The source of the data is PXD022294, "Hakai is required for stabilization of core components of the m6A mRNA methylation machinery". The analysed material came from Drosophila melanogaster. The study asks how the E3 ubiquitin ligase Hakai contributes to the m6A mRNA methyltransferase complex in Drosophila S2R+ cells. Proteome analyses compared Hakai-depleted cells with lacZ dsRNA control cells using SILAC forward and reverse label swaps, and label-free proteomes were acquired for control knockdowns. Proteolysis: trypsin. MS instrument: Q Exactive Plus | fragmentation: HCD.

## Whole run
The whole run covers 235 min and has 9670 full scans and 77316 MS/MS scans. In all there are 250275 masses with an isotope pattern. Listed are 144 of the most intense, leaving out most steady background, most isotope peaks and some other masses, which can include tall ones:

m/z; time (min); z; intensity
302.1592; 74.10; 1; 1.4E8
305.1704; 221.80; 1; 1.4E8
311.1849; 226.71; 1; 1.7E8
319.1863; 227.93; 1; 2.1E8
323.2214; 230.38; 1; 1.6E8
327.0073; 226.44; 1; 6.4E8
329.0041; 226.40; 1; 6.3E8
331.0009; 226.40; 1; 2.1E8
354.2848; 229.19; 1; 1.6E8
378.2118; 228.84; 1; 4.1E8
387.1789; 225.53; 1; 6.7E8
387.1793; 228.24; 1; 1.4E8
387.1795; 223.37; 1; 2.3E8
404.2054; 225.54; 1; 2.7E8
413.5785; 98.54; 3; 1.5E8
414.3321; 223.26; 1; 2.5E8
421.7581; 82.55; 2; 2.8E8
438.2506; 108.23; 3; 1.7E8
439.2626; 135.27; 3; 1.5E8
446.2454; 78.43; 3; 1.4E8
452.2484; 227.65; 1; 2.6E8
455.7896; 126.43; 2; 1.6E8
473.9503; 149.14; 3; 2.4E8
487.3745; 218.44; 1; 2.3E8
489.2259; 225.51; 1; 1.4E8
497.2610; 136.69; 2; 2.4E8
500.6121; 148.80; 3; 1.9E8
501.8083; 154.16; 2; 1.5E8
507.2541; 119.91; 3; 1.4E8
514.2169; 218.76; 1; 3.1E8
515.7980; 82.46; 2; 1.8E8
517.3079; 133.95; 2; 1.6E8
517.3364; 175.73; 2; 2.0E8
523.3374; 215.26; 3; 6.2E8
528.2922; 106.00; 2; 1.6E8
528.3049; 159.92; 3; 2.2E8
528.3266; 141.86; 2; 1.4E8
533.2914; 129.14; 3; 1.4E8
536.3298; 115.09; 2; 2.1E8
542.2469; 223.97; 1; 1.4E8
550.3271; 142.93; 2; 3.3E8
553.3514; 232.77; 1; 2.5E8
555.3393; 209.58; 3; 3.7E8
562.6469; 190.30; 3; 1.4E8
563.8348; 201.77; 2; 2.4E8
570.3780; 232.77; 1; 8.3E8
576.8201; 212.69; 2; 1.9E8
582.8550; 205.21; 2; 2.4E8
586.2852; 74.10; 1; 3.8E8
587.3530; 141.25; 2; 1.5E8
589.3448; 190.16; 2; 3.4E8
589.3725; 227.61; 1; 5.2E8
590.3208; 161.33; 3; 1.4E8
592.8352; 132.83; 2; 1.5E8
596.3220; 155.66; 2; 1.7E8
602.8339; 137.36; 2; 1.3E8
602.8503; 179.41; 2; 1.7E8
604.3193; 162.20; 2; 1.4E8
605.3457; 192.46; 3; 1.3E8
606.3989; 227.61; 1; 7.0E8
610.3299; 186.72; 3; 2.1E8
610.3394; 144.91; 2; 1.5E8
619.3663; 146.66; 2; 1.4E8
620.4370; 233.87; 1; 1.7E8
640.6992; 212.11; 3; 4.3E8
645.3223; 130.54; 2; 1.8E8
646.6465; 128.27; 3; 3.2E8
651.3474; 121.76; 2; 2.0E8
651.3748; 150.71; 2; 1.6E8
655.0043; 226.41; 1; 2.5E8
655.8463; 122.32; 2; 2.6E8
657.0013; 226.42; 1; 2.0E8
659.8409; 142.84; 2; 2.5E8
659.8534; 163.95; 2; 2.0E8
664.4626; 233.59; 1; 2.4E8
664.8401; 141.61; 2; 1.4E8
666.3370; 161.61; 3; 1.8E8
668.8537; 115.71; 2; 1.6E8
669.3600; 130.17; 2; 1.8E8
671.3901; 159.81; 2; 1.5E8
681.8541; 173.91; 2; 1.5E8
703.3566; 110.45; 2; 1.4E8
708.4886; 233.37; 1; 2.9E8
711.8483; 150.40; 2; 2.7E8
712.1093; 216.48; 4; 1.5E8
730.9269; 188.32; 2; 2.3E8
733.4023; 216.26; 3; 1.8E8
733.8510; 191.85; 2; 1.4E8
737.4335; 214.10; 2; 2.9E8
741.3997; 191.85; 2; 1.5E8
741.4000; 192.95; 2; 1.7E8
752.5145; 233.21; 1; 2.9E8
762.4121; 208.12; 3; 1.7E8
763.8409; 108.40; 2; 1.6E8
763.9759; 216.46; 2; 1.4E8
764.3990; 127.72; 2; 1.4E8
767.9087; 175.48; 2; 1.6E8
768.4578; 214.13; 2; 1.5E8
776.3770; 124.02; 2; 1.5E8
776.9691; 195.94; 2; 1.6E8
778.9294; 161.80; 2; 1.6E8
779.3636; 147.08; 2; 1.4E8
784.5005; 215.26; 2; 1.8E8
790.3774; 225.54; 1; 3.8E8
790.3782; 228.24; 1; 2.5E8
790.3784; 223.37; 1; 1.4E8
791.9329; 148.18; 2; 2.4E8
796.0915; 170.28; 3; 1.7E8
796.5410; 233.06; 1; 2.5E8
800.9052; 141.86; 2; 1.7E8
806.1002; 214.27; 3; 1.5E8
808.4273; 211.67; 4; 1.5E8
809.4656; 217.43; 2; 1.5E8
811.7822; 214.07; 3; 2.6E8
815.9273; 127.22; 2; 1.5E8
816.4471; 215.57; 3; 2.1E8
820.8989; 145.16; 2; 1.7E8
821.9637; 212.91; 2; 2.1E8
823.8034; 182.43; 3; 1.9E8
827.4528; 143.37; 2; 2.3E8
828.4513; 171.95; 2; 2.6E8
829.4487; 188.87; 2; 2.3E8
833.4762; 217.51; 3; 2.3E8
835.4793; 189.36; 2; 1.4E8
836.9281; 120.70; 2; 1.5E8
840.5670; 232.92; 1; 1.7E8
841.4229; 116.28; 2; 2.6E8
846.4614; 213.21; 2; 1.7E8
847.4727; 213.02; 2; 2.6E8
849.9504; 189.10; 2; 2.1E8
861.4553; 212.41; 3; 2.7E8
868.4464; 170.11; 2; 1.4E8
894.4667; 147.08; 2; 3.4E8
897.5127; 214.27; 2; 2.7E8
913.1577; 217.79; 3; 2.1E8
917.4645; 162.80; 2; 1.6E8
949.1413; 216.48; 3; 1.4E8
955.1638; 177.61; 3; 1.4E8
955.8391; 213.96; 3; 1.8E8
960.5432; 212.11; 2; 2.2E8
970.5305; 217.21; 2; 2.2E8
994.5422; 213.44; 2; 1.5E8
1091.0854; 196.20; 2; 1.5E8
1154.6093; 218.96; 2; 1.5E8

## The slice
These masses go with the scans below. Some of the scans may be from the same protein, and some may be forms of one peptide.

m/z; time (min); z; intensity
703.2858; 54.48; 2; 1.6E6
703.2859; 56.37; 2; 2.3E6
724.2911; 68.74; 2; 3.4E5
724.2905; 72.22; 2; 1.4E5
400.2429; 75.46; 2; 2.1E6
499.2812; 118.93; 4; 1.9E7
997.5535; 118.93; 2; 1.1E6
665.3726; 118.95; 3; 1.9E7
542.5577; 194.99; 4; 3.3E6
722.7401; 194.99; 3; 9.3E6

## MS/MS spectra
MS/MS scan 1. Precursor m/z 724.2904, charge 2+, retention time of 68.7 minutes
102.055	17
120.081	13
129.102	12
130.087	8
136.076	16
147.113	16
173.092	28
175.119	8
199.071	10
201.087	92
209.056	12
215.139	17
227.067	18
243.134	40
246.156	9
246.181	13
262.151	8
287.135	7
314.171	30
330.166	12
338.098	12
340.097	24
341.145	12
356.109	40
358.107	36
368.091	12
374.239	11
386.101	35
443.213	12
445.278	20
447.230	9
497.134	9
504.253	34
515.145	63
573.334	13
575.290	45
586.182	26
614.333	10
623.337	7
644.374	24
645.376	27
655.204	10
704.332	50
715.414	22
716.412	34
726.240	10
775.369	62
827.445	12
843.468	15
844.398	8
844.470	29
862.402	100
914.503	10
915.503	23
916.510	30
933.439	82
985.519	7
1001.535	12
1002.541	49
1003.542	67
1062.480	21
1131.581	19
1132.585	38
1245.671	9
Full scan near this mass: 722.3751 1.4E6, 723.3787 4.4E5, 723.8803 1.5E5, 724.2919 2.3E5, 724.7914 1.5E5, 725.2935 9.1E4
Hits:
1. [+42.0106]-DC[+125.0477]EASAEAGANSR, probability 85%
Annotation: y9 (862.402) | y10 (933.439) | b3 (515.145) | y8 (775.369) | y7 (704.332) | y6 (575.290) | a2 (358.107) | b2 (386.101) | y5 (504.253) | b4 (586.182) | y11 (1062.480) | immonium E (102.055) | b2-18 (368.091) | b5-18 (655.204) | b6-18 (726.240) | b3-18 (497.134) | y4 (447.230) | y2 (262.151) | y9-18 (844.398) | y1 (175.119)

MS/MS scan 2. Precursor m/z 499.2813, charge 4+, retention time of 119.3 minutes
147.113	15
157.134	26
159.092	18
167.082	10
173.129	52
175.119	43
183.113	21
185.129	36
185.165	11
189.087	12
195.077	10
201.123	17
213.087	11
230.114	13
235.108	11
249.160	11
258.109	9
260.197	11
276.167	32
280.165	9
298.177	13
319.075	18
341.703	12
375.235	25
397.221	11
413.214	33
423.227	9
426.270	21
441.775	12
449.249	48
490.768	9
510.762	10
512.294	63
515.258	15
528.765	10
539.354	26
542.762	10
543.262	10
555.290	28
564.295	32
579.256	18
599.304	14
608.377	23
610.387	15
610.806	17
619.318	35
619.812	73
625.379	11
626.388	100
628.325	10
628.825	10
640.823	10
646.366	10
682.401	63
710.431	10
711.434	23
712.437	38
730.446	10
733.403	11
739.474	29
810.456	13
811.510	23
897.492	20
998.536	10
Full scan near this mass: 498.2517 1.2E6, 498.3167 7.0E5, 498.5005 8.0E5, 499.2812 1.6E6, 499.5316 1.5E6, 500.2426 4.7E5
Hits:
1. SLKPSLLQETSQGLHVTR, probability 99%
Annotation: b6 (626.388) | y11-17(2+) (619.812) | y4 (512.294) | y6 (682.401) | a2 (173.129) | y8(2+) (449.249) | y1 (175.119) | y11-18(2+) (619.318) | y10(2+) (564.295) | y2 (276.167) | b7 (739.474) | y10-18(2+) (555.290) | y3 (375.235) | b6-18 (608.377) | b2-18 (183.113) | b4 (426.270) | y8 (897.492) | b2 (201.123) | y7 (810.456) | QE-28 internal (230.114) | PSL internal (298.177) | y6(2+) (341.703) | TS internal (189.087) | b14-17(2+) (733.403) | y7-17(2+) (397.221) | y5 (625.379) | y9 (998.536) | y11(2+) isotope (628.825) | y11(2+) (628.325) | QE internal (258.109) | PSL-18 internal (280.165) | y9-18(2+) (490.768)

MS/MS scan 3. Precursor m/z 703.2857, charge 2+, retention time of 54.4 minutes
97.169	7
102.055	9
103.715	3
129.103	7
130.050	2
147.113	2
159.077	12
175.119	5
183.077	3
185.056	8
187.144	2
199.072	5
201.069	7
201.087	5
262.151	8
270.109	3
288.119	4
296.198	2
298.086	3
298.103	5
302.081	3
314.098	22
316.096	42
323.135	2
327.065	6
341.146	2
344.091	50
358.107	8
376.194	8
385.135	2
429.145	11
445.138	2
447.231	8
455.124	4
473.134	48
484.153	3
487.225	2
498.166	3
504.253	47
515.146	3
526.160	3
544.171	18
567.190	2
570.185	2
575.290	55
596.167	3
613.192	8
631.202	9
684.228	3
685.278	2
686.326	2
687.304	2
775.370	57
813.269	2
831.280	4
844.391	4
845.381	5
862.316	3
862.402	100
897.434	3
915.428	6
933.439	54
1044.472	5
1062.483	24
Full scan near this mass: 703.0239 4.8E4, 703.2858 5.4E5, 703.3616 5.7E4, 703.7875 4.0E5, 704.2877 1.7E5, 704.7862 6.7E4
Compared with scan 1, this peptide measures about 42.01 Da lighter. Recurring here: that scan's y2, y4, y5, y6, y8, y9, y10 and y11. Moved by the same mass: scan 1's b2 to 344.091, b3 to 473.134, b4 to 544.171.
Hits:
1. DC[+125.0477]EASAEAGANSR, probability 99%
Annotation: y9 (862.402) | y8 (775.370) | y6 (575.290) | y10 (933.439) | b2 (344.091) | b3 (473.134) | y5 (504.253) | a2 (316.096) | y11 (1062.483) | b4 (544.171) | AS internal (159.077) | C[+125.0477]EA internal (429.145) | b5 (631.202) | immonium E (102.055) | C[+125.0477]E internal (358.107) | y3 (376.194) | b5-18 (613.192) | y4 (447.231) | y2 (262.151) | y10-18 (915.428) | y11-18 (1044.472) | y9-17 (845.381) | y1 (175.119) | EA internal (201.087) | EAS internal (288.119) | b3-18 (455.124) | b7 (831.280) | y9-18 (844.391) | EAS-18 internal (270.109) | b6-18 (684.228) | EA-18 internal (183.077) | b4-18 (526.160) | b7-18 (813.269) | y7-18 (686.326) | y5-17 (487.225) | a3 (445.138) | y7-17 (687.304)

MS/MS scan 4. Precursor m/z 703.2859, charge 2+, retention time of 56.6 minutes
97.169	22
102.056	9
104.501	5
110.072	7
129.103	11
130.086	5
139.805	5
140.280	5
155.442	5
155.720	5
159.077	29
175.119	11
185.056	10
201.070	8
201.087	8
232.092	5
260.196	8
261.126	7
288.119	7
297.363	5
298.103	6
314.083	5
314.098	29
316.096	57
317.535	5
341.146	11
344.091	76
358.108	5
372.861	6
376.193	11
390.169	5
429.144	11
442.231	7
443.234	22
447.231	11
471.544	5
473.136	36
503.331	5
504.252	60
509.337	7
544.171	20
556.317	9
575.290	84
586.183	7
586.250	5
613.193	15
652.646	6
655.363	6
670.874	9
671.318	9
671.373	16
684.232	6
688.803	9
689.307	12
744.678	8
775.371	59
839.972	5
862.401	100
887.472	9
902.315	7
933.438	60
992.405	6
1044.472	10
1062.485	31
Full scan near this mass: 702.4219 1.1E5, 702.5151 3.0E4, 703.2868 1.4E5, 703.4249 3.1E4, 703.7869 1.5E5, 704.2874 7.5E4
The same precursor as scan 3, but 2 min later. Recurring here: that scan's y3, y4, y5, y6, y8, y9, y10 and y11.
Hits:
1. DC[+125.0477]EASAEAGANSR, probability 99%
Annotation: y9 (862.401) | y6 (575.290) | b2 (344.091) | y10 (933.438) | y5 (504.252) | y8 (775.371) | a2 (316.096) | b3 (473.136) | y11 (1062.485) | AS internal (159.077) | b4 (544.171) | b5-18 (613.193) | C[+125.0477]EA internal (429.144) | y1 (175.119) | y4 (447.231) | y3 (376.193) | y11-18 (1044.472) | immonium E (102.056) | EA internal (201.087) | EAS internal (288.119) | b8 (902.315) | b6-18 (684.232) | C[+125.0477]E internal (358.108)

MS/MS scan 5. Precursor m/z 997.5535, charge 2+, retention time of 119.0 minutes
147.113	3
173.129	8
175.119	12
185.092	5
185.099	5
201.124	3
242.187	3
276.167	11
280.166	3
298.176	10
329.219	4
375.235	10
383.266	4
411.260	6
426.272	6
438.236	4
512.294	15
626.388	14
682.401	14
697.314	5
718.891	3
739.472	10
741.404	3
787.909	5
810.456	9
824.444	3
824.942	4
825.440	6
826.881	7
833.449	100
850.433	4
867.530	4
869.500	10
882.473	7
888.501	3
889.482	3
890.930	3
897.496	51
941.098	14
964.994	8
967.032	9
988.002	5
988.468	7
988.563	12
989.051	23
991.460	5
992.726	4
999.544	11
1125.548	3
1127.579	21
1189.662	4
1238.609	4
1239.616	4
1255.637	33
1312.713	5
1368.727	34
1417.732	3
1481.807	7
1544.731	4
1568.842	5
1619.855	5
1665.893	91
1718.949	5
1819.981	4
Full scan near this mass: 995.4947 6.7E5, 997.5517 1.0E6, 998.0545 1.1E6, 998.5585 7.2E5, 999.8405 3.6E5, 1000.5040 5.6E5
The same neutral mass as scan 2, in a different charge state and at about the same time. Shared peaks include that scan's b7, y1, y2, y3, y4, y6, y7 and y8.
Hits:
1. SLKPSLLQETSQGLHVTR, probability 99%
Annotation: y15(2+) (833.449) | y15 (1665.893) | y8 (897.496) | y12 (1368.727) | y11 (1255.637) | prec-17(2+) (989.051) | y10 (1127.579) | y4 (512.294) | y6 (682.401) | b6 (626.388) | y1 (175.119) | y2 (276.167) | PSL internal (298.176) | b7 (739.472) | y3 (375.235) | y7 (810.456) | a2 (173.129) | y13 (1481.807) | PSLL internal (411.260) | y15-17(2+) isotope (825.440) | b4 (426.272) | b16 (1718.949) | b12 (1312.713) | y14 (1568.842) | PS internal (185.092) | y15-17(2+) (824.942) | y11-17 isotope (1239.616) | b3 (329.219) | b17 (1819.981) | y11-17 (1238.609) | b8 (867.530) | b2 (201.124) | y13(2+) (741.404) | LK internal (242.187) | y15-18(2+) (824.444) | PSL-18 internal (280.166) | y16-18(2+) (888.501)

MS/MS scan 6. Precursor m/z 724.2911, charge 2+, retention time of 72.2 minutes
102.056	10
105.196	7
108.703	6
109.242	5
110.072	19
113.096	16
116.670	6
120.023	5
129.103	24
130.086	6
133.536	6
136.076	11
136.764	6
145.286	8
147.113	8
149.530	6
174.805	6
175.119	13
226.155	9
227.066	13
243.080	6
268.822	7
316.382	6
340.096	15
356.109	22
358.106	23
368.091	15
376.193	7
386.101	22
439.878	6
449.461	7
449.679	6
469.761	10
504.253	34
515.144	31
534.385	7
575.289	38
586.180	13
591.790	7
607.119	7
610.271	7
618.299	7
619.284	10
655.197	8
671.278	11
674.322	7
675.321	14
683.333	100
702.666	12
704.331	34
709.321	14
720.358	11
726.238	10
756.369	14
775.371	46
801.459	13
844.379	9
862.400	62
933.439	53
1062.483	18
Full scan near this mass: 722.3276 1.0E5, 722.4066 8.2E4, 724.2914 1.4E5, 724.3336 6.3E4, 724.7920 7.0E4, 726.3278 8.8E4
Same precursor as scan 1, but 4 min later. The peaks in common include scan 1's y1, y5, y6, y7, y8, y9, y10 and y11.
Hits:
1. [+42.0106]-DC[+125.0477]EASAEAGANSR, probability 90%
Annotation: y9 (862.400) | y10 (933.439) | y8 (775.371) | y6 (575.289) | y7 (704.331) | y5 (504.253) | b3 (515.144) | a2 (358.106) | b2 (386.101) | y11 (1062.483) | b2-18 (368.091) | b4 (586.180) | y1 (175.119) | immonium E (102.056) | b6-18 (726.238) | b5-18 (655.197) | y3 (376.193)

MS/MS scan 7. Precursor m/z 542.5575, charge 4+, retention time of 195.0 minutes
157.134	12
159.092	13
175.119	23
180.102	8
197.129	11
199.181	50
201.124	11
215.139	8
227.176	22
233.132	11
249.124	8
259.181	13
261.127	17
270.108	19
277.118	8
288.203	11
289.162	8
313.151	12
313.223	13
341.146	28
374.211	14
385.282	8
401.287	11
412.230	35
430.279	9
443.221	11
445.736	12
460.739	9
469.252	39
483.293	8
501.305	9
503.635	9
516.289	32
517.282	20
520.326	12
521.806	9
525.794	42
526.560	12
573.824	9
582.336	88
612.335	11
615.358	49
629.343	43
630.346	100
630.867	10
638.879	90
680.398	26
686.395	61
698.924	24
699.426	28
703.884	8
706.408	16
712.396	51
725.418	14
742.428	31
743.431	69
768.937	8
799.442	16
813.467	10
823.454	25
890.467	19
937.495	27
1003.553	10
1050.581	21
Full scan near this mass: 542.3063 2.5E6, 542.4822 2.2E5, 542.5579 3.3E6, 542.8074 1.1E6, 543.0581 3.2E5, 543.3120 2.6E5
Hits:
1. KAISTEIM[+15.9949]LLLNHAVNINR with an M+1 precursor, probability 99%
Annotation: b6 (630.346) | y11(2+) (638.879) | y10(2+) (582.336) | b7 (743.431) | y6 (686.395) | y12(2+) (712.396) | LL-28 internal (199.181) | y5 (615.358) | y9(2+) (525.794) | y8(2+) (469.252) | y7(2+) (412.230) | y4 (516.289) | y8 (937.495) | y12-64(2+) (680.398) | y7 (823.454) | y1 (175.119) | LL internal (227.176) | y9 (1050.581) | y9-17(2+) (517.282) | b8 (890.467) | IM[+15.9949] internal (261.127) | IM[+15.9949]L internal (374.211) | b7-18 (725.418) | b3 (313.223) | b8(2+) (445.736) | b6-18 (612.335) | IS internal (201.124) | IM[+15.9949]-28 internal (233.132) | b9 (1003.553) | y10-17(2+) (573.824) | b5 (501.305) | y8-17(2+) (460.739) | b5-18 (483.293) | y2 (289.162) | y13(2+) (768.937) | y12-17(2+) (703.884)

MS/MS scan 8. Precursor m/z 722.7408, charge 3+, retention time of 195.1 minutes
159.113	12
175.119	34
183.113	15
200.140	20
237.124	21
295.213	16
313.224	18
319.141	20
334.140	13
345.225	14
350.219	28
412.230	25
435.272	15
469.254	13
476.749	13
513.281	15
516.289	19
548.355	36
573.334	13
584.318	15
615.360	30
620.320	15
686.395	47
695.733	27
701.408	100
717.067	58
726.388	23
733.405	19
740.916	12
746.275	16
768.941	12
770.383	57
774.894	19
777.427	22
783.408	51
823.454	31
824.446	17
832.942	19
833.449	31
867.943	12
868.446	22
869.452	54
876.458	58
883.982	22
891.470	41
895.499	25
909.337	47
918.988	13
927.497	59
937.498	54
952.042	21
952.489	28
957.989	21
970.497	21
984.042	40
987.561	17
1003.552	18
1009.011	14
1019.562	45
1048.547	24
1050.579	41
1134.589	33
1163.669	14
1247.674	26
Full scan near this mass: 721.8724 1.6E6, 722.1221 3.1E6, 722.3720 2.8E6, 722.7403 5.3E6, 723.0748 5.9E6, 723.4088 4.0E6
Hits:
1. KAISTEIM[+15.9949]LLLNHAVNINR, probability 99%
Annotation: prec-64(3+) (701.408) | y16(2+) (927.497) | prec-17(3+) (717.067) | y8 (937.498) | y6 (686.395) | y18(2+) (1019.562) | y9 (1050.579) | y17(2+) (984.042) | y1 (175.119) | y7 (823.454) | y5 (615.360) | y16-64(2+) (895.499) | y7(2+) (412.230) | y15(2+) (883.982) | y17-64(2+) (952.042) | b2 (200.140) | y4 (516.289) | b3 (313.224) | b9 (1003.552) | y14-18(2+) (824.446) | y18-64(2+) (987.561) | b3-18 (295.213) | b2-17 (183.113) | y10 (1163.669) | y16-17(2+) (918.988) | y8(2+) (469.254) | y13(2+) (768.941) | b13(2+) (740.916)
Probably co-isolated: NHSYEDYPITDVLQM[+15.9949]IGR, 3+, precursor 723.01. Ions: y3 (345.225) | y5 (620.320) | y6 (733.405) | b6 (746.275) | b7 (909.337) | y9 (1048.547)

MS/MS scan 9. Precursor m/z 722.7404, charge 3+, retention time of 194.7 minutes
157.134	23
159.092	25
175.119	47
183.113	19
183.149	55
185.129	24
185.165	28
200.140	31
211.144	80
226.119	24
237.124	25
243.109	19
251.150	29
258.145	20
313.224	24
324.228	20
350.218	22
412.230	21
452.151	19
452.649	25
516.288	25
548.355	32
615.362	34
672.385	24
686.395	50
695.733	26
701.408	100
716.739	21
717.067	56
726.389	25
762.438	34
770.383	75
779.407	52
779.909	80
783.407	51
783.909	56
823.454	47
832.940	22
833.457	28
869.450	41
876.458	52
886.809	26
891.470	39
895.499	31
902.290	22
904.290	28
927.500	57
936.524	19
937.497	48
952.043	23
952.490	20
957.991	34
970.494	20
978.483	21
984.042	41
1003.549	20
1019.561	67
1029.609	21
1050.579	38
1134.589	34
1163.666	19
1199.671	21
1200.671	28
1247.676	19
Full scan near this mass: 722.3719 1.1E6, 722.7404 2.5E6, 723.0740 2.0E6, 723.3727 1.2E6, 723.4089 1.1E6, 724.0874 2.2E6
Same precursor as scan 8 and at about the same time. Shared peaks include scan 8's y7, y7(2+), y8, y9, y10, y16(2+), y17(2+) and y18(2+).
Hits:
1. KAISTEIM[+15.9949]LLLNHAVNINR, probability 99%
Annotation: prec-64(3+) (701.408) | y18(2+) (1019.561) | y16(2+) (927.500) | prec-17(3+) (717.067) | y6 (686.395) | y8 (937.497) | y1 (175.119) | y7 (823.454) | y17(2+) (984.042) | y9 (1050.579) | y5 (615.362) | y16-64(2+) (895.499) | b2 (200.140) | y14(2+) (833.457) | y4 (516.288) | b3 (313.224) | b12(2+) (672.385) | y17-64(2+) (952.043) | y7(2+) (412.230) | prec-18(3+) (716.739) | b9 (1003.549) | y10 (1163.666) | b2-17 (183.113)

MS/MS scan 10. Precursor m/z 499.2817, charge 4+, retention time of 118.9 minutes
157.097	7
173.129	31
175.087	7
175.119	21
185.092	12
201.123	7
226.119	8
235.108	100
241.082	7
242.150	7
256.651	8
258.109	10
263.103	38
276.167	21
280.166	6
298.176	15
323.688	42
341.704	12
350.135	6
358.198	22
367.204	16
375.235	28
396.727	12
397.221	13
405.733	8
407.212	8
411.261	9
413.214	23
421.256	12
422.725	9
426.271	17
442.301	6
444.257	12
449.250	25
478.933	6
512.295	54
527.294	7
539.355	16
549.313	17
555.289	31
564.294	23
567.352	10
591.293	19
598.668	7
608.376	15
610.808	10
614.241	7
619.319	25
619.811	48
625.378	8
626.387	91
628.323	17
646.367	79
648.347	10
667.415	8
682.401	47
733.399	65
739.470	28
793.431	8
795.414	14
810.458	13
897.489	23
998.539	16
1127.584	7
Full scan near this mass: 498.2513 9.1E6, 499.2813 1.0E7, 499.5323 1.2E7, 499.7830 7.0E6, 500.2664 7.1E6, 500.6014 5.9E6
Same precursor as scan 2 and at about the same time. Shared peaks include that scan's y6, y6(2+), y7, y8, y8(2+), y9, y10(2+) and y11(2+).
Hits:
1. SLKPSLLQETSQGLHVTR, probability 99%
Annotation: b6 (626.387) | b14-17(2+) (733.399) | y4 (512.295) | y11-17(2+) (619.811) | y6 (682.401) | a2 (173.129) | y10-18(2+) (555.289) | b7 (739.470) | y3 (375.235) | y8(2+) (449.250) | y11-18(2+) (619.319) | y8 (897.489) | y10(2+) (564.294) | y1 (175.119) | y2 (276.167) | b4 (426.271) | b10(2+) (549.313) | y11(2+) (628.323) | y9 (998.539) | b6-18 (608.376) | PSL internal (298.176) | y7 (810.458) | y7-17(2+) (397.221) | PS internal (185.092) | y7-18(2+) (396.727) | y6(2+) (341.704) | b12-17(2+) (648.347) | QE internal (258.109) | PSLL internal (411.261) | y7(2+) (405.733) | y5 (625.378) | y4(2+) (256.651) | y7-17 (793.431) | b2 (201.123) | LQ internal (242.150) | PS-28 internal (157.097) | y10 (1127.584) | y16(3+) (598.668) | PSL-18 internal (280.166)

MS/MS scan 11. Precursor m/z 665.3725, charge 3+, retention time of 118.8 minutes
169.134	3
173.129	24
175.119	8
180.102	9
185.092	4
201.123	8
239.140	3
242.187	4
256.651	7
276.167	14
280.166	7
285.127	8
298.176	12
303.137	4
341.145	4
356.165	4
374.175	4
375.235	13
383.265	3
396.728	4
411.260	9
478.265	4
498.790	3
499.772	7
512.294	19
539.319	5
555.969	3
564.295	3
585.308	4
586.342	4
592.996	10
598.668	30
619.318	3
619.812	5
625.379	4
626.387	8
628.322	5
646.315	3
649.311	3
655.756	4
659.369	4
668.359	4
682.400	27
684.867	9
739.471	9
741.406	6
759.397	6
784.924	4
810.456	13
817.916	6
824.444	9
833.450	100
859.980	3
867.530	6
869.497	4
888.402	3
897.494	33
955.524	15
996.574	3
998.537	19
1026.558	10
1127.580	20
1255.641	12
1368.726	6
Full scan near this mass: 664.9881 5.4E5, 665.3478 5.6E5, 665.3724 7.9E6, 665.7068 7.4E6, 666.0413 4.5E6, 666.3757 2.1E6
The same neutral mass as scan 2, at another charge and at about the same time. The peaks in common include scan 2's y4, y5, y6, y7, y8, y9, y10(2+) and y11(2+).
Hits:
1. SLKPSLLQETSQGLHVTR, probability 99%
Annotation: y15(2+) (833.450) | y8 (897.494) | y16(3+) (598.668) | y6 (682.400) | a2 (173.129) | y10 (1127.580) | y9 (998.537) | y4 (512.294) | y2 (276.167) | y3 (375.235) | y7 (810.456) | y11 (1255.641) | PSL internal (298.176) | y12(2+) (684.867) | y15-18(2+) (824.444) | b7 (739.471) | PSLL internal (411.260) | b6 (626.387) | b2 (201.123) | y1 (175.119) | y9(2+) (499.772) | PSL-18 internal (280.166) | y4(2+) (256.651) | y12 (1368.726) | b8 (867.530) | y13(2+) (741.406) | PSLLQ internal (539.319) | y11-17(2+) (619.812) | y11(2+) (628.322) | LK internal (242.187) | y5 (625.379) | PS internal (185.092) | y14(2+) (784.924) | PSLLQE internal (668.359) | y7-18(2+) (396.728) | prec-18(3+) (659.369) | y10(2+) (564.295) | y15(3+) (555.969) | b9 (996.574) | b16(2+) (859.980) | b9(2+) (498.790) | y11-18(2+) (619.318)

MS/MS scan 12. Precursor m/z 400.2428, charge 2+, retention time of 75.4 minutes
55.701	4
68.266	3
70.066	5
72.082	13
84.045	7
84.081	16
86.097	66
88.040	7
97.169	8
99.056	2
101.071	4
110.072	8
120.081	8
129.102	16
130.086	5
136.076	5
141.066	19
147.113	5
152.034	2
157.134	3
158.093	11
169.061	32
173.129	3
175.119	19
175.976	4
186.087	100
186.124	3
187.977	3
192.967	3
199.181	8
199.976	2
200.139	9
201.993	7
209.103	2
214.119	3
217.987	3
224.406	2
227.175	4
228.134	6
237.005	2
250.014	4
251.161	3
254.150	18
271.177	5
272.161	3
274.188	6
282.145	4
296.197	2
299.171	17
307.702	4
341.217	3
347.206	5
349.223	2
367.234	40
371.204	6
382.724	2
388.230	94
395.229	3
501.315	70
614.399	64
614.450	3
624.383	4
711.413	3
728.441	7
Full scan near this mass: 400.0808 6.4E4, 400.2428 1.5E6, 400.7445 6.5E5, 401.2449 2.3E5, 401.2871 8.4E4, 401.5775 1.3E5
Hits:
1. ANLINVR, probability 99%
Annotation: b2 (186.087) | y3 (388.230) | y4 (501.315) | immonium L/I (86.097) | y5 (614.399) | b2-17 (169.061) | y1 (175.119) | b3 (299.171) | immonium V (72.082) | a2 (158.093) | NL-28 internal (200.139) | LI-28 internal (199.181) | y6 (728.441) | NL internal (228.134) | y2 (274.188) | y3-17 (371.204) | a3 (271.177) | b3-17 (282.145) | LI internal (227.175) | y5(2+) (307.702) | b4-17 (395.229) | NV internal (214.119) | y4(2+) (251.161) | NLI internal (341.217) | NV-28 internal (186.124) | y6-17 (711.413)

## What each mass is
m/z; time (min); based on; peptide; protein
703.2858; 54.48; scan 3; DC[+125.0477]EASAEAGANSR; Nup205
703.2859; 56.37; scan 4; DC[+125.0477]EASAEAGANSR; Nup205
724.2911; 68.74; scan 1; [+42.0106]-DC[+125.0477]EASAEAGANSR; Nup205
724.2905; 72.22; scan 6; [+42.0106]-DC[+125.0477]EASAEAGANSR; Nup205
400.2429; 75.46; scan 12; ANLINVR; Nup205
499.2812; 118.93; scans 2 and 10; SLKPSLLQETSQGLHVTR; Nup205
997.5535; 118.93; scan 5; SLKPSLLQETSQGLHVTR; Nup205
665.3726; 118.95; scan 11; SLKPSLLQETSQGLHVTR; Nup205
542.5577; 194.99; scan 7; KAISTEIM[+15.9949]LLLNHAVNINR with an M+1 precursor; Nup205
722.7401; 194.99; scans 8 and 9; KAISTEIM[+15.9949]LLLNHAVNINR; Nup205

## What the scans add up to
- Scans 1, 2, 3, 4, 5, 6, 7, 8, 9, 10, 11 and 12: 4 peptides of Nuclear pore complex protein Nup205 (Nup205, Q8IQV9). These scans cover residues 1249-1266, 1297-1316 and 1339-1357 of its 2090 residues.